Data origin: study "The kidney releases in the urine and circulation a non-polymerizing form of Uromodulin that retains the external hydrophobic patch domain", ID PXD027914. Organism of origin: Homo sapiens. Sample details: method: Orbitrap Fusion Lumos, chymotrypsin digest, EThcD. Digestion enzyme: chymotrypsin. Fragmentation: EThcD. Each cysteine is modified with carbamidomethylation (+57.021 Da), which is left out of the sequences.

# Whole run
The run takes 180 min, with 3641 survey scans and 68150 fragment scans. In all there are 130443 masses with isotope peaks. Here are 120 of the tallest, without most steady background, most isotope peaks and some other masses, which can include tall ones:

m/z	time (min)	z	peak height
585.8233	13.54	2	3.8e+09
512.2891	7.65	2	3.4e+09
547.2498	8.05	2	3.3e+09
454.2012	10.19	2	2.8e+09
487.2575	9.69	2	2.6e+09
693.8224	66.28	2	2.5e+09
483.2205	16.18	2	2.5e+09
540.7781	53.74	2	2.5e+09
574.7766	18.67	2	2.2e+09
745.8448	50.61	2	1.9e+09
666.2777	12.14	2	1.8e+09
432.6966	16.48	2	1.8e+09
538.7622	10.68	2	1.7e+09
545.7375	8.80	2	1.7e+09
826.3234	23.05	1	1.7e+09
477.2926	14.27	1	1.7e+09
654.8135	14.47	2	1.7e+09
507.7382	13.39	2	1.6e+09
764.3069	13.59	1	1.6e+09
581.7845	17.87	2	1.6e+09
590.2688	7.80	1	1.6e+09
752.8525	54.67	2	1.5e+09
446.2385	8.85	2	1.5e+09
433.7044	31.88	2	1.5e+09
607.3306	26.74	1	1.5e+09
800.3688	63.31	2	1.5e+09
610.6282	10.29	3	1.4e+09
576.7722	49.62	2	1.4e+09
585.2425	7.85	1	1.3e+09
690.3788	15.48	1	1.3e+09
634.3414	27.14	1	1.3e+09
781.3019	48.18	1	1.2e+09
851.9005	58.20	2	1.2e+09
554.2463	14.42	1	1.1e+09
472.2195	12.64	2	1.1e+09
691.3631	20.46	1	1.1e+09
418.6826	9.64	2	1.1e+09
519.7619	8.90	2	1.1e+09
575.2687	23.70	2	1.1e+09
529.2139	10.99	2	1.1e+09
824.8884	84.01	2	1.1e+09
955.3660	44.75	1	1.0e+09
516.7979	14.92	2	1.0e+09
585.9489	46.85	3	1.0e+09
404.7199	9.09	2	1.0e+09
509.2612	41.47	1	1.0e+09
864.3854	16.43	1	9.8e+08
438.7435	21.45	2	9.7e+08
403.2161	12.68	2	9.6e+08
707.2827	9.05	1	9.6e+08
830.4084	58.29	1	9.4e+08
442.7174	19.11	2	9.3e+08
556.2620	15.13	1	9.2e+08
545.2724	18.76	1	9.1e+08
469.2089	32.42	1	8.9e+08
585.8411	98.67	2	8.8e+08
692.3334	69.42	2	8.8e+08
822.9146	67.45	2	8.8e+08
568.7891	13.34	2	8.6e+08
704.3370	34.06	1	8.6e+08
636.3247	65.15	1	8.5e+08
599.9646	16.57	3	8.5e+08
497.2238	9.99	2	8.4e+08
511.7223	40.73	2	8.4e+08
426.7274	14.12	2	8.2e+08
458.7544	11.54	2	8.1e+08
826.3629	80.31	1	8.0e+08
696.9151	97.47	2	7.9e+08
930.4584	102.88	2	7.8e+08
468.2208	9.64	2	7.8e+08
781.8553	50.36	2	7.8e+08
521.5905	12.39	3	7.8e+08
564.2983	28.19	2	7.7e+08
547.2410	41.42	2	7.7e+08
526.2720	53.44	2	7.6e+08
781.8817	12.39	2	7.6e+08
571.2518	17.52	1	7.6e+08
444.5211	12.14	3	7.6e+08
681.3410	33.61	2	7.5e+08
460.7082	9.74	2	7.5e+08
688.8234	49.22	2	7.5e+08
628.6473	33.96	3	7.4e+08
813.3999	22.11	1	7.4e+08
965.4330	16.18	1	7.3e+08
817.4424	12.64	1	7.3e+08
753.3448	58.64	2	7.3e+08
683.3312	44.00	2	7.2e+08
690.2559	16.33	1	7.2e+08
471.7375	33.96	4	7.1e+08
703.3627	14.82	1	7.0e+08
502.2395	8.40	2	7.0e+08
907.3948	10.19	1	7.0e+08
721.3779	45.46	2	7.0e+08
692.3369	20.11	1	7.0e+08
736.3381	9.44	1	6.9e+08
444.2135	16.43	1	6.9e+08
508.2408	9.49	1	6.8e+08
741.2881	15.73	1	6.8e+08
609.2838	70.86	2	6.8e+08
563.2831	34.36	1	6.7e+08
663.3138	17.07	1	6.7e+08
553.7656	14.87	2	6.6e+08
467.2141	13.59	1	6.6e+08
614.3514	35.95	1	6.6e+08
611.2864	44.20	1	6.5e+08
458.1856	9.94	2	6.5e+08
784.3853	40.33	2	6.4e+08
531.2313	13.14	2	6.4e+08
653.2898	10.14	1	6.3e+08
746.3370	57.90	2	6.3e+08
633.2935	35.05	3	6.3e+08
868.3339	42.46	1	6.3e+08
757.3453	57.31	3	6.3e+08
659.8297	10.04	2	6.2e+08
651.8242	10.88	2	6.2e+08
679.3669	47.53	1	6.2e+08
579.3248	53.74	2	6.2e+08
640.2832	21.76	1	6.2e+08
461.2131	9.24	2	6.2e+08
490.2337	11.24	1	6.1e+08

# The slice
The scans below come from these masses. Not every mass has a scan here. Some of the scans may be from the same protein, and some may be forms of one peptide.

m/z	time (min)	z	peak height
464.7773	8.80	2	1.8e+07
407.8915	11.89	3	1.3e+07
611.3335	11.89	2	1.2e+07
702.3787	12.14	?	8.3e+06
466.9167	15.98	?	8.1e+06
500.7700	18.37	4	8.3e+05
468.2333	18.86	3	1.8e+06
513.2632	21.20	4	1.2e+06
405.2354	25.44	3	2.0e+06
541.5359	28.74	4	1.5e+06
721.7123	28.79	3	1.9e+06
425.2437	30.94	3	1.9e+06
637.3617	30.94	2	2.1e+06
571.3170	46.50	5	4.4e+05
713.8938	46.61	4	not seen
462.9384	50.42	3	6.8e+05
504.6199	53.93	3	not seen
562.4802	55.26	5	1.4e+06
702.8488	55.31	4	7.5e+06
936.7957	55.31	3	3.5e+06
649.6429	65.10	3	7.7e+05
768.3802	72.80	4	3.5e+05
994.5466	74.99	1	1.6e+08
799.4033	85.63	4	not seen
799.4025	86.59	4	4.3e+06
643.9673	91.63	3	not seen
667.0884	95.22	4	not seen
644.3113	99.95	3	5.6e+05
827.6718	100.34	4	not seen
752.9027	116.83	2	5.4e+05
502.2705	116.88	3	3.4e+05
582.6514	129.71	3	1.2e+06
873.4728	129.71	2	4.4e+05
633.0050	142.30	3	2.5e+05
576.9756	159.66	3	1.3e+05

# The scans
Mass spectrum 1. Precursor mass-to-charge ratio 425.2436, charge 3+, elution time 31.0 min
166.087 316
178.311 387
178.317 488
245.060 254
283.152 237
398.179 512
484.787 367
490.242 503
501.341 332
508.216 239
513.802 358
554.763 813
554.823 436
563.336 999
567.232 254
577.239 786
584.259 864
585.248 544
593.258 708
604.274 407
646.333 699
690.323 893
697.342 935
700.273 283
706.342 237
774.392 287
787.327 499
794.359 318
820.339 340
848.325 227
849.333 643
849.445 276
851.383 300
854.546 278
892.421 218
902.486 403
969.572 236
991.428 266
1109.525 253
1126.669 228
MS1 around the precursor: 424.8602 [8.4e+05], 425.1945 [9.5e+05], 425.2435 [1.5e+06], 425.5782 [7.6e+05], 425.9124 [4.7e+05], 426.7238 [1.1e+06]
Rank 1: ILEKQKPDGVF
Chance of being right: 99%
Could also be: none
Peak identities:
166.087 316 y(1)
178.311 387 ?
178.317 488 ?
245.060 254 ?
283.152 237 ?
398.179 512 ?
484.787 367 ?
490.242 503 ?
501.341 332 c(4)
508.216 239 ?
513.802 358 c(9)++
554.763 813 ?
554.823 436 b(10)++
563.336 999 c(10)++
567.232 254 ?
577.239 786 ?
584.259 864 ?
585.248 544 ?
593.258 708 ?
604.274 407 ?
646.333 699 z(6)
690.323 893 ?
697.342 935 ?
700.273 283 ?
706.342 237 ?
774.392 287 z(7)
787.327 499 ?
794.359 318 ?
820.339 340 ?
848.325 227 ?
849.333 643 ?
849.445 276 ?
851.383 300 ?
854.546 278 c(7)
892.421 218 ?
902.486 403 z(8)
969.572 236 c(8)
991.428 266 ?
1109.525 253 ?
1126.669 228 ?

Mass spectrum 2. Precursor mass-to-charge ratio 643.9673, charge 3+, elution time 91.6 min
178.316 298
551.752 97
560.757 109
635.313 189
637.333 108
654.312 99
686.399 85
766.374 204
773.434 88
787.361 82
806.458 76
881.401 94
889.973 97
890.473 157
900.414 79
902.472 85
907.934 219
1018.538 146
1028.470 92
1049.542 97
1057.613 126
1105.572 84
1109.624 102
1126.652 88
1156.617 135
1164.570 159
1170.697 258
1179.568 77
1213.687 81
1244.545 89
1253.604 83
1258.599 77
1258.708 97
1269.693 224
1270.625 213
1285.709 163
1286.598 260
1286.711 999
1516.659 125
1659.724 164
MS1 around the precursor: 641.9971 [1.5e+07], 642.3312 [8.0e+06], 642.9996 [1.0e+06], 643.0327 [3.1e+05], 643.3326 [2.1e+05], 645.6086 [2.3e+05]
Rank 1: [Gln->pyro-Glu]-QGTPVAQM[Oxidation]TEDAVDAERL
Chance of being right: 60%
Could also be: none
Peak identities:
178.316 298 ?
551.752 97 z(10)++
560.757 109 ?
635.313 189 ?
637.333 108 ?
654.312 99 ?
686.399 85 ?
766.374 204 ?
773.434 88 ?
787.361 82 ?
806.458 76 ?
881.401 94 ?
889.973 97 ?
890.473 157 ?
900.414 79 ?
902.472 85 ?
907.934 219 ?
1018.538 146 ?
1028.470 92 ?
1049.542 97 ?
1057.613 126 ?
1105.572 84 ?
1109.624 102 ?
1126.652 88 ?
1156.617 135 ?
1164.570 159 ?
1170.697 258 ?
1179.568 77 ?
1213.687 81 ?
1244.545 89 ?
1253.604 83 ?
1258.599 77 ?
1258.708 97 ?
1269.693 224 ?
1270.625 213 ?
1285.709 163 ?
1286.598 260 ?
1286.711 999 ?
1516.659 125 ?
1659.724 164 c(16)

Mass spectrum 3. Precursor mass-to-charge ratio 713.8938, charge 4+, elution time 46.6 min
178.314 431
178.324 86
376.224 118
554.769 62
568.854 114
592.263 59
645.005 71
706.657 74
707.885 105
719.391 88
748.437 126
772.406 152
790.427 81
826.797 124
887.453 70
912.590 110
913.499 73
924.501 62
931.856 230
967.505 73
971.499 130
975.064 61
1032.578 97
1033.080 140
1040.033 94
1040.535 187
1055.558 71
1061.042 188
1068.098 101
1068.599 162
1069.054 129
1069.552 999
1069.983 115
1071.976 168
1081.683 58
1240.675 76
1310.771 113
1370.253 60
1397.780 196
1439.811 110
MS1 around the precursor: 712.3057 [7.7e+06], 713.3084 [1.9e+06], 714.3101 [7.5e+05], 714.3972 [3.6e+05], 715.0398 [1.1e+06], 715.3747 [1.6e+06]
Rank 1: DLKVTIKPAPETEKRPQDAKNTM[Oxidation]IL
Chance of being right: 90%
Could also be: none
Peak identities:
178.314 431 ?
178.324 86 ?
376.224 118 ?
554.769 62 ?
568.854 114 ?
592.263 59 ?
645.005 71 ?
706.657 74 ?
707.885 105 z(12)++
719.391 88 z(6)
748.437 126 ?
772.406 152 z(13)++
790.427 81 z(7)
826.797 124 c(22)+++
887.453 70 z(15)++
912.590 110 c(8)
913.499 73 c(24)+++
924.501 62 ?
931.856 230 ?
967.505 73 ?
971.499 130 z(17)++
975.064 61 c(17)++
1032.578 97 c(18)++
1033.080 140 c(18)++ 13C
1040.033 94 ?
1040.535 187 ?
1055.558 71 ?
1061.042 188 ?
1068.098 101 c(19)++
1068.599 162 c(19)++ 13C
1069.054 129 ?
1069.552 999 ?
1069.983 115 ?
1071.976 168 ?
1081.683 58 ?
1240.675 76 z(22)++
1310.771 113 c(12)
1370.253 60 ?
1397.780 196 ?
1439.811 110 c(13)

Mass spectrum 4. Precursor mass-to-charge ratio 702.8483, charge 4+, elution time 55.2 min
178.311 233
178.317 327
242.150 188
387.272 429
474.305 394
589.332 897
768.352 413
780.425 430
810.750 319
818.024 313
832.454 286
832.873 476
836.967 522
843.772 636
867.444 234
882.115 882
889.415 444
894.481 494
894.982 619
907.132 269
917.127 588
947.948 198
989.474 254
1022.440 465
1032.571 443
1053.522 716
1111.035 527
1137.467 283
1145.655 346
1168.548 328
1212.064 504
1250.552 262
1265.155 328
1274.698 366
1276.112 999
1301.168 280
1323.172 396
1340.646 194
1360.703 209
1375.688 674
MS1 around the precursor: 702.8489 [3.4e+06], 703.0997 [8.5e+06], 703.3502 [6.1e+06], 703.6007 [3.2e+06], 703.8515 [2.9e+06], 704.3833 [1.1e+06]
Rank 1: IQKSDDKVTLEERLDKACEPGVDY
Chance of being right: 99%
Could also be: none
Peak identities:
178.311 233 ?
178.317 327 ?
242.150 188 b(2)
387.272 429 c(3)
474.305 394 c(4)
589.332 897 c(5)
768.352 413 z(13)++
780.425 430 c(13)++
810.750 319 c(21)+++
818.024 313 ?
832.454 286 c(7)
832.873 476 z(14)++
836.967 522 c(14)++
843.772 636 c(22)+++
867.444 234 ?
882.115 882 c(23)+++
889.415 444 z(15)++
894.481 494 c(15)++
894.982 619 c(15)++ 13C
907.132 269 ?
917.127 588 ?
947.948 198 y(16)++
989.474 254 z(17)++
1022.440 465 z(9)
1032.571 443 c(9)
1053.522 716 z(18)++
1111.035 527 z(19)++
1137.467 283 z(10)
1145.655 346 c(10)
1168.548 328 z(20)++
1212.064 504 z(21)++
1250.552 262 z(11)
1265.155 328 c(22)++
1274.698 366 c(11)
1276.112 999 z(22)++
1301.168 280 ?
1323.172 396 ?
1340.646 194 ?
1360.703 209 ?
1375.688 674 ?

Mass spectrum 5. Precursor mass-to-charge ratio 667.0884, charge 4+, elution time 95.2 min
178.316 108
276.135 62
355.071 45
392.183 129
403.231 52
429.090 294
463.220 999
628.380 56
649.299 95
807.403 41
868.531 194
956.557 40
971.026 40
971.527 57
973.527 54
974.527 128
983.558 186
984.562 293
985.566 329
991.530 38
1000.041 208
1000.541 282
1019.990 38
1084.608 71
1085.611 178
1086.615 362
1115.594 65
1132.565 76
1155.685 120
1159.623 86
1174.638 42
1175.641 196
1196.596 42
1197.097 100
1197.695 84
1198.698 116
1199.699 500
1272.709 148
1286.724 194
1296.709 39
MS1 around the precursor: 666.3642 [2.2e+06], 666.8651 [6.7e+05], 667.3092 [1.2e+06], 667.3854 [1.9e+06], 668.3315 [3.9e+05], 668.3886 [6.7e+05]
Rank 1: EKQKPDGVFQEDAPVIHQEMIGGL
Chance of being right: 60%
Could also be: none
Peak identities:
178.316 108 ?
276.135 62 ?
355.071 45 ?
392.183 129 ?
403.231 52 c(3)
429.090 294 ?
463.220 999 ?
628.380 56 c(5)
649.299 95 ?
807.403 41 b(21)+++
868.531 194 ?
956.557 40 ?
971.026 40 ?
971.527 57 ?
973.527 54 ?
974.527 128 ?
983.558 186 ?
984.562 293 ?
985.566 329 ?
991.530 38 ?
1000.041 208 ?
1000.541 282 ?
1019.990 38 z(19)++
1084.608 71 ?
1085.611 178 ?
1086.615 362 ?
1115.594 65 ?
1132.565 76 z(21)++
1155.685 120 ?
1159.623 86 ?
1174.638 42 ?
1175.641 196 ?
1196.596 42 z(22)++
1197.097 100 z(22)++ 13C
1197.695 84 ?
1198.698 116 ?
1199.699 500 ?
1272.709 148 ?
1286.724 194 ?
1296.709 39 ?

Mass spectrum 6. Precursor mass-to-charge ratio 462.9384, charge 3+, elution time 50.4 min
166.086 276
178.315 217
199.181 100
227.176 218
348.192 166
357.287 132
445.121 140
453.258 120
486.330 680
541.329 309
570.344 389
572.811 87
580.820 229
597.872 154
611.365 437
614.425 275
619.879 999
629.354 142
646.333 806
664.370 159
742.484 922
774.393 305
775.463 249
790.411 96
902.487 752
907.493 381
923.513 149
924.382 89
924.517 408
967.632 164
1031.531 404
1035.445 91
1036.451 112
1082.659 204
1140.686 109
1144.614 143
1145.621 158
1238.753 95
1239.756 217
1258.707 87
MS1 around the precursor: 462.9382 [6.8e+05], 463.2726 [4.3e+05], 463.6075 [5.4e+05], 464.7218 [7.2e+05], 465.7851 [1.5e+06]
Relative to scan 1, the neutral mass is about 113.08 Da heavier. The peaks in common include scan 1's y(1), z(6), z(7) and z(8). Moved by the same mass, divided by the ion's charge: scan 1's b(10)++ to 611.365 (b(11)++ here), c(4) to 614.425 (c(5) here), c(7) to 967.632 (c(8) here), c(8) to 1082.659 (c(9) here), c(9)++ to 570.344 (c(10)++ here).
Rank 1: LILEKQKPDGVF
Chance of being right: 99%
Could also be: none
Peak identities:
166.086 276 y(1)
178.315 217 ?
199.181 100 a(2)
227.176 218 b(2)
348.192 166 ?
357.287 132 c(3)
445.121 140 ?
453.258 120 ?
486.330 680 c(4)
541.329 309 ?
570.344 389 c(10)++
572.811 87 z(10)++
580.820 229 y(10)++
597.872 154 ?
611.365 437 b(11)++
614.425 275 c(5)
619.879 999 c(11)++
629.354 142 z(11)++
646.333 806 z(6)
664.370 159 ?
742.484 922 c(6)
774.393 305 z(7)
775.463 249 ?
790.411 96 y(7)
902.487 752 z(8)
907.493 381 ?
923.513 149 ?
924.382 89 ?
924.517 408 ?
967.632 164 c(8)
1031.531 404 z(9)
1035.445 91 ?
1036.451 112 ?
1082.659 204 c(9)
1140.686 109 ?
1144.614 143 z(10)
1145.621 158 z(10)+H
1238.753 95 c(11)
1239.756 217 ?
1258.707 87 z(11)+H

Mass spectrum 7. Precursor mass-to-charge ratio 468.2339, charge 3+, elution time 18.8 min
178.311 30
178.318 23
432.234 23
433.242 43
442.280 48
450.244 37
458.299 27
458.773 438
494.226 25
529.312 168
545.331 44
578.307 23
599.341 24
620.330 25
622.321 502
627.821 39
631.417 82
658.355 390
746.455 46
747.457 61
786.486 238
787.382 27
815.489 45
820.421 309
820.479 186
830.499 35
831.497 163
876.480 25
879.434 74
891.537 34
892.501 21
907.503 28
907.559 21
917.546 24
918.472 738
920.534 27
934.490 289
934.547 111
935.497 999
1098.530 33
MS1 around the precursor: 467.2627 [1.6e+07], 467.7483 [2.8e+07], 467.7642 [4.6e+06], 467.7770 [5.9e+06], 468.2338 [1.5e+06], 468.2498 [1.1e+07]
Rank 1: no reliable match

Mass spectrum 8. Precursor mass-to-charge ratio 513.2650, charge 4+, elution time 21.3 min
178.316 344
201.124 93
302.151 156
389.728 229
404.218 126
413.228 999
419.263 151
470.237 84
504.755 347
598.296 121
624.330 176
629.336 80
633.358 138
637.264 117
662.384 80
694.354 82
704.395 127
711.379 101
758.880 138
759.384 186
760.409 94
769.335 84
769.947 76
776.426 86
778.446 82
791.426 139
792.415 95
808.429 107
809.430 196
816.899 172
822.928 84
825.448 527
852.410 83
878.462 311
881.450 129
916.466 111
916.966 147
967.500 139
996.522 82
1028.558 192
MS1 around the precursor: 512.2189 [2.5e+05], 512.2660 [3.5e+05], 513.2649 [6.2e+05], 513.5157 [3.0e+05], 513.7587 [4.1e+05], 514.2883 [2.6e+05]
Rank 1: TTAKDKNRWEDPGKQLY
Chance of being right: 99%
Could also be: none
Peak identities:
178.316 344 ?
201.124 93 ?
302.151 156 ?
389.728 229 ?
404.218 126 ?
413.228 999 ?
419.263 151 c(4)
470.237 84 ?
504.755 347 ?
598.296 121 ?
624.330 176 c(10)++
629.336 80 c(16)+++
633.358 138 ?
637.264 117 ?
662.384 80 c(6)
694.354 82 ?
704.395 127 ?
711.379 101 ?
758.880 138 c(13)++
759.384 186 z(12)++
760.409 94 ?
769.335 84 ?
769.947 76 ?
776.426 86 c(7)
778.446 82 ?
791.426 139 ?
792.415 95 ?
808.429 107 ?
809.430 196 ?
816.899 172 z(13)++
822.928 84 c(14)++
825.448 527 ?
852.410 83 ?
878.462 311 ?
881.450 129 ?
916.466 111 z(15)++
916.966 147 z(15)++ 13C
967.500 139 ?
996.522 82 ?
1028.558 192 ?

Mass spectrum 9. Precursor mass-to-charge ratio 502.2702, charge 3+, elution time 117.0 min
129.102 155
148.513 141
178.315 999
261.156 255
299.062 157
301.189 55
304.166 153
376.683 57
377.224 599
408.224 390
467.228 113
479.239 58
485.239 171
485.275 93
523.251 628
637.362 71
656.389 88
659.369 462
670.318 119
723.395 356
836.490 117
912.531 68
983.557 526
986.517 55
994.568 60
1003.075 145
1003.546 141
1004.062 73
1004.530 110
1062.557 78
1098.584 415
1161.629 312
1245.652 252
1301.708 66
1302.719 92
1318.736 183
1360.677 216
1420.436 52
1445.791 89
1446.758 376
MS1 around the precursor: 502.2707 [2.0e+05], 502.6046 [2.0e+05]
Rank 1: KDFDFVPPVVRW
Chance of being right: 99%
Could also be: none
Peak identities:
129.102 155 ?
148.513 141 ?
178.315 999 ?
261.156 255 c(2)
299.062 157 ?
301.189 55 ?
304.166 153 ?
376.683 57 b(6)++
377.224 599 y(6)++
408.224 390 c(3)
467.228 113 ?
479.239 58 ?
485.239 171 ?
485.275 93 ?
523.251 628 c(4)
637.362 71 ?
656.389 88 y(5)
659.369 462 c(11)++
670.318 119 c(5)
723.395 356 ?
836.490 117 z(7)
912.531 68 ?
983.557 526 z(8)
986.517 55 ?
994.568 60 ?
1003.075 145 ?
1003.546 141 ?
1004.062 73 ?
1004.530 110 ?
1062.557 78 c(9)
1098.584 415 z(9)
1161.629 312 c(10)
1245.652 252 z(10)
1301.708 66 ?
1302.719 92 ?
1318.736 183 ?
1360.677 216 z(11)
1420.436 52 ?
1445.791 89 ?
1446.758 376 ?

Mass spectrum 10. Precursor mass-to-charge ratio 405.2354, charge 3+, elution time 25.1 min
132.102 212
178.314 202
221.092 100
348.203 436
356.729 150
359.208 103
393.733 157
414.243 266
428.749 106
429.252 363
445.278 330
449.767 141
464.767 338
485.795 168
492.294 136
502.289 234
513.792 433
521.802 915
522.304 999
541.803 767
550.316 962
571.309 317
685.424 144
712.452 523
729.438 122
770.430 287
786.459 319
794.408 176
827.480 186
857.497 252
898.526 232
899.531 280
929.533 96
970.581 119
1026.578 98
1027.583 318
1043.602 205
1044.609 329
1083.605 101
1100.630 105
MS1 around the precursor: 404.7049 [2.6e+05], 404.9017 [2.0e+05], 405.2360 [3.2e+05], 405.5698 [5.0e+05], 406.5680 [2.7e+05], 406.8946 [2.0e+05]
Rank 1: GLEKRQGALEL
Chance of being right: 99%
Could also be: none
Peak identities:
132.102 212 y(1)
178.314 202 ?
221.092 100 ?
348.203 436 ?
356.729 150 ?
359.208 103 ?
393.733 157 ?
414.243 266 ?
428.749 106 ?
429.252 363 z(4)
445.278 330 c(4)
449.767 141 z(8)++
464.767 338 ?
485.795 168 c(9)++
492.294 136 ?
502.289 234 y(5)
513.792 433 ?
521.802 915 ?
522.304 999 ?
541.803 767 b(10)++
550.316 962 c(10)++
571.309 317 ?
685.424 144 ?
712.452 523 ?
729.438 122 c(6)
770.430 287 z(7)
786.459 319 ?
794.408 176 ?
827.480 186 ?
857.497 252 c(8)
898.526 232 z(8)
899.531 280 z(8)+H
929.533 96 ?
970.581 119 c(9)
1026.578 98 ?
1027.583 318 ?
1043.602 205 ?
1044.609 329 ?
1083.605 101 ?
1100.630 105 ?

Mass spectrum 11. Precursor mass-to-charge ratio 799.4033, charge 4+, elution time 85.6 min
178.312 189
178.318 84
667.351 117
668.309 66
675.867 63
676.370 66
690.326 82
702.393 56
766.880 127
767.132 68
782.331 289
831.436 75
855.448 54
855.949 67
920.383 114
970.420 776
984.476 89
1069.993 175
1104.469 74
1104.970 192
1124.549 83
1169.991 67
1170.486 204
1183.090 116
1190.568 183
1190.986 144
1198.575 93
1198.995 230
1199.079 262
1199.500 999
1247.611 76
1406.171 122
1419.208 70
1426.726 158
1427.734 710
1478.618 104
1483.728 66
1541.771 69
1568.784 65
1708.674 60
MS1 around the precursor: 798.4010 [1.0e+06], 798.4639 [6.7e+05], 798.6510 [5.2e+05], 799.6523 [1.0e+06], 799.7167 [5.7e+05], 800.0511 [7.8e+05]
Rank 1: GREGVQKEDIPPADLSDQVPDTESETRIL
Chance of being right: 60%
Could also be: none
Peak identities:
178.312 189 ?
178.318 84 ?
667.351 117 ?
668.309 66 ?
675.867 63 ?
676.370 66 ?
690.326 82 ?
702.393 56 z(6)
766.880 127 ?
767.132 68 ?
782.331 289 ?
831.436 75 z(7)
855.448 54 c(16)++
855.949 67 c(16)++ 13C
920.383 114 ?
970.420 776 ?
984.476 89 y(18)-H2O++
1069.993 175 ?
1104.469 74 ?
1104.970 192 ?
1124.549 83 ?
1169.991 67 ?
1170.486 204 ?
1183.090 116 c(22)++
1190.568 183 ?
1190.986 144 ?
1198.575 93 ?
1198.995 230 ?
1199.079 262 ?
1199.500 999 ?
1247.611 76 c(23)++
1406.171 122 c(26)++
1419.208 70 ?
1426.726 158 y(26)++
1427.734 710 ?
1478.618 104 ?
1483.728 66 ?
1541.771 69 ?
1568.784 65 ?
1708.674 60 ?

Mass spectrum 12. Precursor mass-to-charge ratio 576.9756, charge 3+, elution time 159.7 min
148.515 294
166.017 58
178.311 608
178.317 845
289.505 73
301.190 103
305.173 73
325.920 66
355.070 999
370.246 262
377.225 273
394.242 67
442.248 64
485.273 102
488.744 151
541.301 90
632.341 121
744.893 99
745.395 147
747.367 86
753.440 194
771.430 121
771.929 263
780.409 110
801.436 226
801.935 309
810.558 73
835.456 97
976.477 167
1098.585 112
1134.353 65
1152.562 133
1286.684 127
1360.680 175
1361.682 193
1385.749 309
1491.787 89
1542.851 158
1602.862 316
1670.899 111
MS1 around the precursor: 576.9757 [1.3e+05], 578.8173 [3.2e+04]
Against scan 9, the neutral mass is about 224.12 Da heavier. Recurring here: that scan's y(6)++, z(9) and z(11). Shifted by that mass, divided by the ion's charge: that scan's b(6)++ to 488.744 (b(8)++ here), c(2) to 485.273 (c(4) here), c(3) to 632.341 (c(5) here), c(4) to 747.367 (c(6) here), c(9) to 1286.684 (c(11) here).
Rank 1: [Gln->pyro-Glu]-QLKDFDFVPPVVRW
Chance of being right: 99%
Could also be: none
Peak identities:
148.515 294 ?
166.017 58 ?
178.311 608 ?
178.317 845 ?
289.505 73 ?
301.190 103 ?
305.173 73 ?
325.920 66 ?
355.070 999 ?
370.246 262 c(3)
377.225 273 y(6)++
394.242 67 ?
442.248 64 ?
485.273 102 c(4)
488.744 151 b(8)++
541.301 90 ?
632.341 121 c(5)
744.893 99 z(12)++
745.395 147 z(12)++ 13C
747.367 86 c(6)
753.440 194 y(6)
771.430 121 c(13)++
771.929 263 ?
780.409 110 ?
801.436 226 z(13)++
801.935 309 z(13)++ 13C
810.558 73 ?
835.456 97 ?
976.477 167 b(8)
1098.585 112 z(9)
1134.353 65 ?
1152.562 133 ?
1286.684 127 c(11)
1360.680 175 z(11)
1361.682 193 z(11)+H
1385.749 309 c(12)
1491.787 89 ?
1542.851 158 ?
1602.862 316 z(13)+H
1670.899 111 ?

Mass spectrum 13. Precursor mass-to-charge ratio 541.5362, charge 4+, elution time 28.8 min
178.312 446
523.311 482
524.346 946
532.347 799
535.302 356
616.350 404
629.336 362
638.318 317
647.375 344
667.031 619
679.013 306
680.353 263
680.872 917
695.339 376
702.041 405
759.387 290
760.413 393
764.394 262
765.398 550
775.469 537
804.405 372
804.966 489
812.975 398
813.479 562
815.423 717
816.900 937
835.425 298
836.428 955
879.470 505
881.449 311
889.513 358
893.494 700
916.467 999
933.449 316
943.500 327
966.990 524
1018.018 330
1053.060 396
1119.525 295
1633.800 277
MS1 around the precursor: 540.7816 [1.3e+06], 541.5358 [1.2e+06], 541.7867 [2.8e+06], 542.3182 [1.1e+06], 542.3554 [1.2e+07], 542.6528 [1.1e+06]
Compared with scan 8, this peptide measures about 113.08 Da heavier. Shared peaks include scan 8's z(12)++, z(13)++ and z(15)++. Moved by the same mass, divided by the ion's charge: scan 8's c(4) to 532.347 (c(5) here), c(6) to 775.469 (c(7) here), c(7) to 889.513 (c(8) here), c(10)++ to 680.872 (c(11)++ here), c(13)++ to 815.423 (c(14)++ here).
Rank 1: LTTAKDKNRWEDPGKQLY
Chance of being right: 99%
Could also be: none
Peak identities:
178.312 446 ?
523.311 482 c(9)++
524.346 946 ?
532.347 799 c(5)
535.302 356 z(4)
616.350 404 c(10)++
629.336 362 c(16)+++
638.318 317 z(10)++
647.375 344 c(6)
667.031 619 c(17)+++
679.013 306 ?
680.353 263 ?
680.872 917 c(11)++
695.339 376 z(11)++
702.041 405 ?
759.387 290 z(12)++
760.413 393 ?
764.394 262 ?
765.398 550 ?
775.469 537 c(7)
804.405 372 z(7)
804.966 489 ?
812.975 398 ?
813.479 562 ?
815.423 717 c(14)++
816.900 937 z(13)++
835.425 298 ?
836.428 955 ?
879.470 505 c(15)++
881.449 311 ?
889.513 358 c(8)
893.494 700 ?
916.467 999 z(15)++
933.449 316 z(8)
943.500 327 c(16)++
966.990 524 z(16)++
1018.018 330 ?
1053.060 396 ?
1119.525 295 z(9)
1633.800 277 z(13)+H

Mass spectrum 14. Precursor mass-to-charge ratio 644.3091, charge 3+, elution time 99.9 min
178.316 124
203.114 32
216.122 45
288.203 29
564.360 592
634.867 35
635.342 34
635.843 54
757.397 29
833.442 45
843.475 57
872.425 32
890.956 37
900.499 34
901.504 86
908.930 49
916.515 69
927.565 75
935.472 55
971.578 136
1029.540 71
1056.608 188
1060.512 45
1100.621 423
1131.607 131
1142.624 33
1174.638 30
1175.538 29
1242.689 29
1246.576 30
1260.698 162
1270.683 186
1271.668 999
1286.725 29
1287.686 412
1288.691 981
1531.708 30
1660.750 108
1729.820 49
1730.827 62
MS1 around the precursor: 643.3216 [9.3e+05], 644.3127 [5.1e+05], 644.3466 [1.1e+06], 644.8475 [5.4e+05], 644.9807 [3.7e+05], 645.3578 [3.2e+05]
Rank 1: QGTPVAQMTEDAVDAERL
Chance of being right: 90%
Could also be: none
Peak identities:
178.316 124 ?
203.114 32 c(2)
216.122 45 ?
288.203 29 y(2)
564.360 592 ?
634.867 35 ?
635.342 34 ?
635.843 54 ?
757.397 29 z(7)
833.442 45 ?
843.475 57 ?
872.425 32 z(8)
890.956 37 ?
900.499 34 ?
901.504 86 ?
908.930 49 c(17)++
916.515 69 ?
927.565 75 ?
935.472 55 ?
971.578 136 ?
1029.540 71 ?
1056.608 188 ?
1060.512 45 c(10)
1100.621 423 ?
1131.607 131 ?
1142.624 33 ?
1174.638 30 ?
1175.538 29 c(11)
1242.689 29 ?
1246.576 30 c(12)
1260.698 162 ?
1270.683 186 ?
1271.668 999 ?
1286.725 29 ?
1287.686 412 ?
1288.691 981 ?
1531.708 30 c(15)
1660.750 108 c(16)
1729.820 49 z(16)
1730.827 62 z(16)+H

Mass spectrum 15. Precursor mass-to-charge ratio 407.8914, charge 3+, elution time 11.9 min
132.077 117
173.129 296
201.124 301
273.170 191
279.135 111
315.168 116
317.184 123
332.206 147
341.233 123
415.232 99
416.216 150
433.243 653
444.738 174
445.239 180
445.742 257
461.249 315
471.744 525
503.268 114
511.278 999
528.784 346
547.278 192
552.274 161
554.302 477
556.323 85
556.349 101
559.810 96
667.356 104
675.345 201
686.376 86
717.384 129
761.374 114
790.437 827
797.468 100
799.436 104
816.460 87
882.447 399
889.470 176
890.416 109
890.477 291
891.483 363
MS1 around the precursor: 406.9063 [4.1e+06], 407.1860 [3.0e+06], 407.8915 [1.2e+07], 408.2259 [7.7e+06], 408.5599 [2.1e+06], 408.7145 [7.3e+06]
Rank 1: SINTHPSQKPL
Chance of being right: 99%
Could also be: none
Peak identities:
132.077 117 ?
173.129 296 a(2)
201.124 301 b(2)
273.170 191 ?
279.135 111 ?
315.168 116 b(3)
317.184 123 ?
332.206 147 ?
341.233 123 z(3)
415.232 99 ?
416.216 150 b(4)
433.243 653 c(4)
444.738 174 ?
445.239 180 ?
445.742 257 y(8)-NH3++
461.249 315 ?
471.744 525 ?
503.268 114 z(9)++
511.278 999 y(9)++
528.784 346 ?
547.278 192 ?
552.274 161 ?
554.302 477 c(10)++
556.323 85 z(5)
556.349 101 ?
559.810 96 z(10)++
667.356 104 c(6)
675.345 201 ?
686.376 86 ?
717.384 129 ?
761.374 114 ?
790.437 827 z(7)
797.468 100 ?
799.436 104 ?
816.460 87 ?
882.447 399 c(8)
889.470 176 ?
890.416 109 ?
890.477 291 y(8)-NH3
891.483 363 z(8)

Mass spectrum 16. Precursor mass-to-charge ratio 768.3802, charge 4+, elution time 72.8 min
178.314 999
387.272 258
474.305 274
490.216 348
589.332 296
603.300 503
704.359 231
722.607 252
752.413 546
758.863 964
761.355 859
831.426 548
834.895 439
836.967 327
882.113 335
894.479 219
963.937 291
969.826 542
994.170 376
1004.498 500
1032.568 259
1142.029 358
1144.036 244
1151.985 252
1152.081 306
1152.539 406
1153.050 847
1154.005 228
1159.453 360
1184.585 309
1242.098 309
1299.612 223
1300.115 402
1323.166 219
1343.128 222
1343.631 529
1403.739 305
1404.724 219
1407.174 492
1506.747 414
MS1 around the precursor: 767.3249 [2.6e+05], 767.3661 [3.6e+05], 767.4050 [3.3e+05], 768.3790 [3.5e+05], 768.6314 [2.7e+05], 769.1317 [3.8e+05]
Compared with scan 4, this peptide measures about 262.13 Da heavier. Recurring here: that scan's c(3), c(4), c(5), c(9), c(14)++, c(15)++ and c(23)+++. Shifted by that mass, divided by the ion's charge: scan 4's z(14)++ to 963.937 (z(16)++ here), z(18)++ to 1184.585 (z(20)++ here), z(19)++ to 1242.098 (z(21)++ here), z(20)++ to 1299.612 (z(22)++ here), z(21)++ to 1343.128 (z(23)++ here).
Rank 1: IQKSDDKVTLEERLDKACEPGVDYVY
Chance of being right: 90%
Could also be: none
Peak identities:
178.314 999 ?
387.272 258 c(3)
474.305 274 c(4)
490.216 348 ?
589.332 296 c(5)
603.300 503 ?
704.359 231 c(6)
722.607 252 ?
752.413 546 ?
758.863 964 ?
761.355 859 ?
831.426 548 ?
834.895 439 z(14)++
836.967 327 c(14)++
882.113 335 c(23)+++
894.479 219 c(15)++
963.937 291 z(16)++
969.826 542 ?
994.170 376 ?
1004.498 500 ?
1032.568 259 c(9)
1142.029 358 ?
1144.036 244 ?
1151.985 252 ?
1152.081 306 ?
1152.539 406 ?
1153.050 847 ?
1154.005 228 ?
1159.453 360 ?
1184.585 309 z(20)++
1242.098 309 z(21)++
1299.612 223 z(22)++
1300.115 402 z(22)++ 13C
1323.166 219 ?
1343.128 222 z(23)++
1343.631 529 z(23)++ 13C
1403.739 305 c(12)
1404.724 219 ?
1407.174 492 z(24)++
1506.747 414 ?

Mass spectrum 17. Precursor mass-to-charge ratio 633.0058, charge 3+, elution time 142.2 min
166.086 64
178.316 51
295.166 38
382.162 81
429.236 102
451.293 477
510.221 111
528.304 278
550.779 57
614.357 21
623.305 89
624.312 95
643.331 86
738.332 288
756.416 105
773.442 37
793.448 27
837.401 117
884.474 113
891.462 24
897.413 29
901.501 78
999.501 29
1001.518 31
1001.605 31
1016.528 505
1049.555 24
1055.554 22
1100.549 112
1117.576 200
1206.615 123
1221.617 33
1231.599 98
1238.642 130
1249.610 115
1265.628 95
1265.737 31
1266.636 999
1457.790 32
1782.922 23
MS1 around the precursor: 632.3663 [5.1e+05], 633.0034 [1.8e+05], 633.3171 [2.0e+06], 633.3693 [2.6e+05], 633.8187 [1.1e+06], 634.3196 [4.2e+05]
Rank 1: VLPSFEVIVEPTEKFY
Chance of being right: 90%
Could also be: none
Peak identities:
166.086 64 ?
178.316 51 ?
295.166 38 ?
382.162 81 ?
429.236 102 ?
451.293 477 ?
510.221 111 ?
528.304 278 ?
550.779 57 ?
614.357 21 ?
623.305 89 ?
624.312 95 ?
643.331 86 ?
738.332 288 ?
756.416 105 ?
773.442 37 ?
793.448 27 c(14)++
837.401 117 ?
884.474 113 ?
891.462 24 z(15)++
897.413 29 z(7)
901.501 78 ?
999.501 29 ?
1001.518 31 ?
1001.605 31 c(9)
1016.528 505 ?
1049.555 24 ?
1055.554 22 ?
1100.549 112 ?
1117.576 200 ?
1206.615 123 ?
1221.617 33 ?
1231.599 98 ?
1238.642 130 ?
1249.610 115 ?
1265.628 95 ?
1265.737 31 ?
1266.636 999 ?
1457.790 32 c(13)
1782.922 23 z(15)+H

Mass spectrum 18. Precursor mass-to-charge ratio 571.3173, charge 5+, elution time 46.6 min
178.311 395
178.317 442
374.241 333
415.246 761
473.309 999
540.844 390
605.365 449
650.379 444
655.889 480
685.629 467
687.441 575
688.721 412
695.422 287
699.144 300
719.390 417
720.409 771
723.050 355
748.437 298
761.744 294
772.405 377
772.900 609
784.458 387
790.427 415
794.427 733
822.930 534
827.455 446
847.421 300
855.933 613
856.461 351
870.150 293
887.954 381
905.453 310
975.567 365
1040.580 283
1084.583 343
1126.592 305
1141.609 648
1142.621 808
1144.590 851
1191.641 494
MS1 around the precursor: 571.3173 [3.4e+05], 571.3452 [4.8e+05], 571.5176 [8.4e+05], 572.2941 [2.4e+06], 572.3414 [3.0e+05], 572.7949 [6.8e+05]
Same neutral mass as scan 3, in a different charge state and at about the same time. Shared peaks include scan 3's z(6), z(7) and z(13)++.
Rank 1: DLKVTIKPAPETEKRPQDAKNTM[Oxidation]IL
Chance of being right: 99%
Could also be: none
Peak identities:
178.311 395 ?
178.317 442 ?
374.241 333 c(3)
415.246 761 ?
473.309 999 c(4)
540.844 390 c(10)++
605.365 449 c(11)++
650.379 444 c(17)+++
655.889 480 c(12)++
685.629 467 ?
687.441 575 c(6)
688.721 412 c(18)+++
695.422 287 ?
699.144 300 ?
719.390 417 z(6)
720.409 771 c(13)++
723.050 355 z(19)+++
748.437 298 ?
761.744 294 ?
772.405 377 z(13)++
772.900 609 z(13)++ 13C
784.458 387 c(14)++
790.427 415 z(7)
794.427 733 z(21)+++
822.930 534 z(14)++
827.455 446 z(22)+++
847.421 300 ?
855.933 613 ?
856.461 351 ?
870.150 293 z(23)+++
887.954 381 ?
905.453 310 z(8)
975.567 365 ?
1040.580 283 ?
1084.583 343 ?
1126.592 305 ?
1141.609 648 ?
1142.621 808 ?
1144.590 851 ?
1191.641 494 ?

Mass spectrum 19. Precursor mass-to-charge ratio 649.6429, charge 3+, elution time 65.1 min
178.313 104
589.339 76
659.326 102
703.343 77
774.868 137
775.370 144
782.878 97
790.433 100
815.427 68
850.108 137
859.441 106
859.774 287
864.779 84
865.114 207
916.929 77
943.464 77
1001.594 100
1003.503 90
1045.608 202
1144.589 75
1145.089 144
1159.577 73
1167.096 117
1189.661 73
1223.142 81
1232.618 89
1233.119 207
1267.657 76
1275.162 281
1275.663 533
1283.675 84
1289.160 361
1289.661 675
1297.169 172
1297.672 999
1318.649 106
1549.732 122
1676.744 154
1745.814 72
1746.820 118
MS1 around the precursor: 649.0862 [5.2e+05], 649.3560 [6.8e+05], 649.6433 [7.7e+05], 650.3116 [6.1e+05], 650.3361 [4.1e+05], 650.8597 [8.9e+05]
Against scan 14, this peptide measures about 16.00 Da heavier. Shifted by that mass, divided by the ion's charge: that scan's c(16) to 1676.744, c(17)++ to 916.929, z(16) to 1745.814.
Rank 1: QGTPVAQM[Oxidation]TEDAVDAERL
Chance of being right: 60%
Could also be: none
Peak identities:
178.313 104 ?
589.339 76 ?
659.326 102 ?
703.343 77 ?
774.868 137 ?
775.370 144 ?
782.878 97 ?
790.433 100 ?
815.427 68 ?
850.108 137 ?
859.441 106 ?
859.774 287 ?
864.779 84 ?
865.114 207 ?
916.929 77 c(17)++
943.464 77 ?
1001.594 100 ?
1003.503 90 ?
1045.608 202 ?
1144.589 75 ?
1145.089 144 ?
1159.577 73 ?
1167.096 117 ?
1189.661 73 ?
1223.142 81 ?
1232.618 89 ?
1233.119 207 ?
1267.657 76 ?
1275.162 281 ?
1275.663 533 ?
1283.675 84 ?
1289.160 361 ?
1289.661 675 ?
1297.169 172 ?
1297.672 999 ?
1318.649 106 ?
1549.732 122 ?
1676.744 154 c(16)
1745.814 72 z(16)
1746.820 118 z(16)+H

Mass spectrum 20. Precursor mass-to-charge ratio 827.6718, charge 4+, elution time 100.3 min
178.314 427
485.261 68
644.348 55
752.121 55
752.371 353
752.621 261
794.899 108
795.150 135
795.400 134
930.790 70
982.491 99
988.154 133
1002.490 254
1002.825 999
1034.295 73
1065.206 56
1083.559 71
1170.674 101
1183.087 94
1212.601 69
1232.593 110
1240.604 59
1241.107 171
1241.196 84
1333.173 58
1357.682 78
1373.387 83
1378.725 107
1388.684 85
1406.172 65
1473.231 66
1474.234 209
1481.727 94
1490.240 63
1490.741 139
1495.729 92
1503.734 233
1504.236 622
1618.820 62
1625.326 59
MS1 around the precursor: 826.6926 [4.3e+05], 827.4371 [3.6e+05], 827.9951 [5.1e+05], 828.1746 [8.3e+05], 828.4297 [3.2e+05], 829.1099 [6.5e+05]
Rank 1: GREGVQKEDIPPADLSDQVPDTESETRILL
Chance of being right: 60%
Could also be: none
Peak identities:
178.314 427 ?
485.261 68 ?
644.348 55 c(6)
752.121 55 ?
752.371 353 ?
752.621 261 ?
794.899 108 b(15)-NH3++
795.150 135 ?
795.400 134 b(15)-NH3++ 13C
930.790 70 ?
982.491 99 ?
988.154 133 ?
1002.490 254 ?
1002.825 999 ?
1034.295 73 ?
1065.206 56 c(29)+++
1083.559 71 ?
1170.674 101 ?
1183.087 94 c(22)++
1212.601 69 ?
1232.593 110 ?
1240.604 59 ?
1241.107 171 ?
1241.196 84 ?
1333.173 58 z(24)++
1357.682 78 ?
1373.387 83 ?
1378.725 107 ?
1388.684 85 ?
1406.172 65 c(26)++
1473.231 66 ?
1474.234 209 ?
1481.727 94 ?
1490.240 63 ?
1490.741 139 ?
1495.729 92 ?
1503.734 233 ?
1504.236 622 ?
1618.820 62 ?
1625.326 59 ?

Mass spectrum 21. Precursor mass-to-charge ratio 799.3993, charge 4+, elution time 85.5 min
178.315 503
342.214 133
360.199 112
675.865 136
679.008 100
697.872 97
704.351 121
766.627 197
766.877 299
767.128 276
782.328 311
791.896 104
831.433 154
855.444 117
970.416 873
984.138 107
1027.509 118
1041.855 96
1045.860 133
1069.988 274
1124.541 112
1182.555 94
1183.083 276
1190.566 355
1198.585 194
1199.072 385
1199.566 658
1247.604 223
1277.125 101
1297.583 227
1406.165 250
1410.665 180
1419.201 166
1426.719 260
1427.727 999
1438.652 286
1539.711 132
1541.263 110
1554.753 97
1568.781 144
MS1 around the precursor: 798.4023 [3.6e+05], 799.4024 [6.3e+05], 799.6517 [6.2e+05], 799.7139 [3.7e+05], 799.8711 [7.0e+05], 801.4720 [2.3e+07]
Rank 1: GREGVQKEDIPPADLSDQVPDTESETRIL
Chance of being right: 90%
Could also be: none
Peak identities:
178.315 503 ?
342.214 133 ?
360.199 112 c(3)
675.865 136 ?
679.008 100 b(19)+++
697.872 97 c(13)++
704.351 121 ?
766.627 197 ?
766.877 299 ?
767.128 276 ?
782.328 311 ?
791.896 104 ?
831.433 154 z(7)
855.444 117 c(16)++
970.416 873 ?
984.138 107 b(27)+++
1027.509 118 c(28)+++
1041.855 96 ?
1045.860 133 ?
1069.988 274 ?
1124.541 112 ?
1182.555 94 ?
1183.083 276 c(22)++
1190.566 355 ?
1198.585 194 ?
1199.072 385 ?
1199.566 658 ?
1247.604 223 c(23)++
1277.125 101 ?
1297.583 227 ?
1406.165 250 c(26)++
1410.665 180 ?
1419.201 166 ?
1426.719 260 y(26)++
1427.727 999 ?
1438.652 286 ?
1539.711 132 ?
1541.263 110 ?
1554.753 97 ?
1568.781 144 ?

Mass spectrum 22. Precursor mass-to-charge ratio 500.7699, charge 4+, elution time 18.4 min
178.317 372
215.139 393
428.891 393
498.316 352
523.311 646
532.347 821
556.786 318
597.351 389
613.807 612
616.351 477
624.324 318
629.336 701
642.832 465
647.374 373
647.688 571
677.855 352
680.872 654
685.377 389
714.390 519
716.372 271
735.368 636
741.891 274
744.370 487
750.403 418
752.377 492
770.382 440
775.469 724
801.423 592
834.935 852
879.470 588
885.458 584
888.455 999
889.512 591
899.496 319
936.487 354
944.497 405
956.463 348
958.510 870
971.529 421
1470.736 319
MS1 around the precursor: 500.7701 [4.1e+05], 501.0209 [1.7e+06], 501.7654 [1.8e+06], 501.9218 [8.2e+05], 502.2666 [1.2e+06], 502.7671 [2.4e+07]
Compared with scan 13, the neutral mass is about 163.07 Da lighter. Shared peaks include scan 13's c(6), c(7), c(8), c(9)++, c(10)++, c(11)++, c(15)++ and c(16)+++. Moved by the same mass, divided by the ion's charge: scan 13's z(8) to 770.382 (z(7) here), z(9) to 956.463 (z(8) here), z(10)++ to 556.786 (z(9)++ here), z(11)++ to 613.807 (z(10)++ here), z(12)++ to 677.855 (z(11)++ here).
Rank 1: LTTAKDKNRWEDPGKQL
Chance of being right: 99%
Could also be: none
Peak identities:
178.317 372 ?
215.139 393 b(2)
428.891 393 ?
498.316 352 ?
523.311 646 c(9)++
532.347 821 c(5)
556.786 318 z(9)++
597.351 389 ?
613.807 612 z(10)++
616.351 477 c(10)++
624.324 318 z(16)+++
629.336 701 c(16)+++
642.832 465 ?
647.374 373 c(6)
647.688 571 ?
677.855 352 z(11)++
680.872 654 c(11)++
685.377 389 ?
714.390 519 ?
716.372 271 ?
735.368 636 z(12)++
741.891 274 ?
744.370 487 ?
750.403 418 ?
752.377 492 ?
770.382 440 z(7)
775.469 724 c(7)
801.423 592 ?
834.935 852 z(14)++
879.470 588 c(15)++
885.458 584 z(15)++
888.455 999 ?
889.512 591 c(8)
899.496 319 ?
936.487 354 ?
944.497 405 ?
956.463 348 z(8)
958.510 870 ?
971.529 421 ?
1470.736 319 z(12)+H

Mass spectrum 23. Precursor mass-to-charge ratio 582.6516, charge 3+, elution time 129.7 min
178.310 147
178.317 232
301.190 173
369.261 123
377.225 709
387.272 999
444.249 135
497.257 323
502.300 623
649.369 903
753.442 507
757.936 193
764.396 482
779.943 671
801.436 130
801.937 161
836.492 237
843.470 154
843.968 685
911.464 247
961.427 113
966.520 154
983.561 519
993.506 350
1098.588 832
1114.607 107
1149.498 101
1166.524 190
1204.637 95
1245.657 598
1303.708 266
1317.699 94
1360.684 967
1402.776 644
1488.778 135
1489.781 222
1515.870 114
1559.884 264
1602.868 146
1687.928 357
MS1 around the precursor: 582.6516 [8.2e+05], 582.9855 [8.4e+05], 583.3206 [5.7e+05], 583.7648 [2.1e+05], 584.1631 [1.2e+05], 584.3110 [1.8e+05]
Against scan 12, this peptide measures about 17.03 Da heavier. Shared peaks include scan 12's y(6), y(6)++, z(9), z(11) and z(13)++. Shifted by that mass, divided by the ion's charge: scan 12's b(8) to 993.506, b(8)++ to 497.257, c(3) to 387.272, c(4) to 502.300, c(5) to 649.369.
Rank 1: QLKDFDFVPPVVRW
Chance of being right: 99%
Could also be: none
Peak identities:
178.310 147 ?
178.317 232 ?
301.190 173 ?
369.261 123 ?
377.225 709 y(6)++
387.272 999 c(3)
444.249 135 z(3)
497.257 323 b(8)++
502.300 623 c(4)
649.369 903 c(5)
753.442 507 y(6)
757.936 193 ?
764.396 482 c(6)
779.943 671 c(13)++
801.436 130 z(13)++
801.937 161 z(13)++ 13C
836.492 237 z(7)
843.470 154 ?
843.968 685 ?
911.464 247 c(7)
961.427 113 ?
966.520 154 ?
983.561 519 z(8)
993.506 350 b(8)
1098.588 832 z(9)
1114.607 107 y(9)
1149.498 101 ?
1166.524 190 ?
1204.637 95 c(10)
1245.657 598 z(10)
1303.708 266 c(11)
1317.699 94 ?
1360.684 967 z(11)
1402.776 644 c(12)
1488.778 135 z(12)
1489.781 222 z(12)+H
1515.870 114 ?
1559.884 264 ?
1602.868 146 z(13)+H
1687.928 357 ?

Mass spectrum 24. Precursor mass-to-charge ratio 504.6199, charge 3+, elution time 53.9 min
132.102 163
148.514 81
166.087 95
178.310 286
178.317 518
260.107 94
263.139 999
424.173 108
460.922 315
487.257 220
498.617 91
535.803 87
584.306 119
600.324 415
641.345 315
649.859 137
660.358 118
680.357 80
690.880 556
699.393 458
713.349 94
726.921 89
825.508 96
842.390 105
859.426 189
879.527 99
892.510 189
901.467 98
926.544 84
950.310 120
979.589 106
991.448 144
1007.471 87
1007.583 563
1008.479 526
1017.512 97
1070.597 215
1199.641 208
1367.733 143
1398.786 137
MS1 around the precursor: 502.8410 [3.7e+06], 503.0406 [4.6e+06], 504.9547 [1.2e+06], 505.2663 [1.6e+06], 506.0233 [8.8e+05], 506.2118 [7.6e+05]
Rank 1: KRIPIEDGSGEVVL
Chance of being right: 99%
Could also be: none
Peak identities:
132.102 163 y(1)
148.514 81 ?
166.087 95 ?
178.310 286 ?
178.317 518 ?
260.107 94 ?
263.139 999 ?
424.173 108 ?
460.922 315 ?
487.257 220 ?
498.617 91 parent-H2O+++
535.803 87 c(10)++
584.306 119 ?
600.324 415 c(11)++
641.345 315 b(12)++
649.859 137 c(12)++
660.358 118 y(7)
680.357 80 ?
690.880 556 b(13)++
699.393 458 c(13)++
713.349 94 ?
726.921 89 ?
825.508 96 ?
842.390 105 ?
859.426 189 ?
879.527 99 ?
892.510 189 ?
901.467 98 ?
926.544 84 c(8)
950.310 120 ?
979.589 106 ?
991.448 144 ?
1007.471 87 ?
1007.583 563 ?
1008.479 526 ?
1017.512 97 y(10)
1070.597 215 c(10)
1199.641 208 c(11)
1367.733 143 z(13)
1398.786 137 ?

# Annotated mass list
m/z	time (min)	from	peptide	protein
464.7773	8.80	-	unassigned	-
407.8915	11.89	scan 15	SINTHPSQKPL	C3
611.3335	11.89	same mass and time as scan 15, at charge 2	SINTHPSQKPL	C3
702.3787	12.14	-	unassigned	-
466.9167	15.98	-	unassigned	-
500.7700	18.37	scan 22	LTTAKDKNRWEDPGKQL	C3
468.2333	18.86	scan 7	unassigned	-
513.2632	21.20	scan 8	TTAKDKNRWEDPGKQLY	C3
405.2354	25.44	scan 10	GLEKRQGALEL	C3
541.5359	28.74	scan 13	LTTAKDKNRWEDPGKQLY	C3
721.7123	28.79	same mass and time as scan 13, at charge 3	LTTAKDKNRWEDPGKQLY	C3
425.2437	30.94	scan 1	ILEKQKPDGVF	C3
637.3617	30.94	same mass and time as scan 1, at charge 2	ILEKQKPDGVF	C3
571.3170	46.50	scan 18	DLKVTIKPAPETEKRPQDAKNTM[Oxidation]IL	C3
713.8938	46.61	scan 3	DLKVTIKPAPETEKRPQDAKNTM[Oxidation]IL	C3
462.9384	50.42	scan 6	LILEKQKPDGVF	C3
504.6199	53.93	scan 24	KRIPIEDGSGEVVL	C3
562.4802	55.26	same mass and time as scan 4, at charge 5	IQKSDDKVTLEERLDKACEPGVDY	C3
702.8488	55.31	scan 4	IQKSDDKVTLEERLDKACEPGVDY	C3
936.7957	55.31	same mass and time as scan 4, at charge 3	IQKSDDKVTLEERLDKACEPGVDY	C3
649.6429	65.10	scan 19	QGTPVAQM[Oxidation]TEDAVDAERL (uncertain)	C3, if the peptide is right
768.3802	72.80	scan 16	IQKSDDKVTLEERLDKACEPGVDYVY	C3
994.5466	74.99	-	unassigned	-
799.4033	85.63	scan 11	GREGVQKEDIPPADLSDQVPDTESETRIL (uncertain)	C3, if the peptide is right
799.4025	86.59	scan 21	GREGVQKEDIPPADLSDQVPDTESETRIL	C3
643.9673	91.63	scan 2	[Gln->pyro-Glu]-QGTPVAQM[Oxidation]TEDAVDAERL (uncertain)	C3, if the peptide is right
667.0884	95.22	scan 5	EKQKPDGVFQEDAPVIHQEMIGGL (uncertain)	C3, if the peptide is right
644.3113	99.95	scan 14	QGTPVAQMTEDAVDAERL	C3
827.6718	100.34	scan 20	GREGVQKEDIPPADLSDQVPDTESETRILL (uncertain)	C3, if the peptide is right
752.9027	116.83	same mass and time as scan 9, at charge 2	KDFDFVPPVVRW	C3
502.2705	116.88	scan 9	KDFDFVPPVVRW	C3
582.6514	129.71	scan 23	QLKDFDFVPPVVRW	C3
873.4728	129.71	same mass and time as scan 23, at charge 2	QLKDFDFVPPVVRW	C3
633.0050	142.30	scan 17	VLPSFEVIVEPTEKFY	C3
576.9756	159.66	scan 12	[Gln->pyro-Glu]-QLKDFDFVPPVVRW	C3

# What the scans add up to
- Scans 1, 3, 4, 6, 8, 9, 10, 12, 13, 14, 15, 16, 17, 18, 21, 22, 23 and 24: 16 peptides of Complement C3 (C3, P01024). These scans cover residues 228-243, 289-302, 410-420, 953-981, 983-1000, 1038-1048, 1107-1118, 1211-1228, 1242-1255, 1362-1386 and 1520-1545 of its 1663 residues. Scans 2, 5, 11, 19 and 20 may belong here too.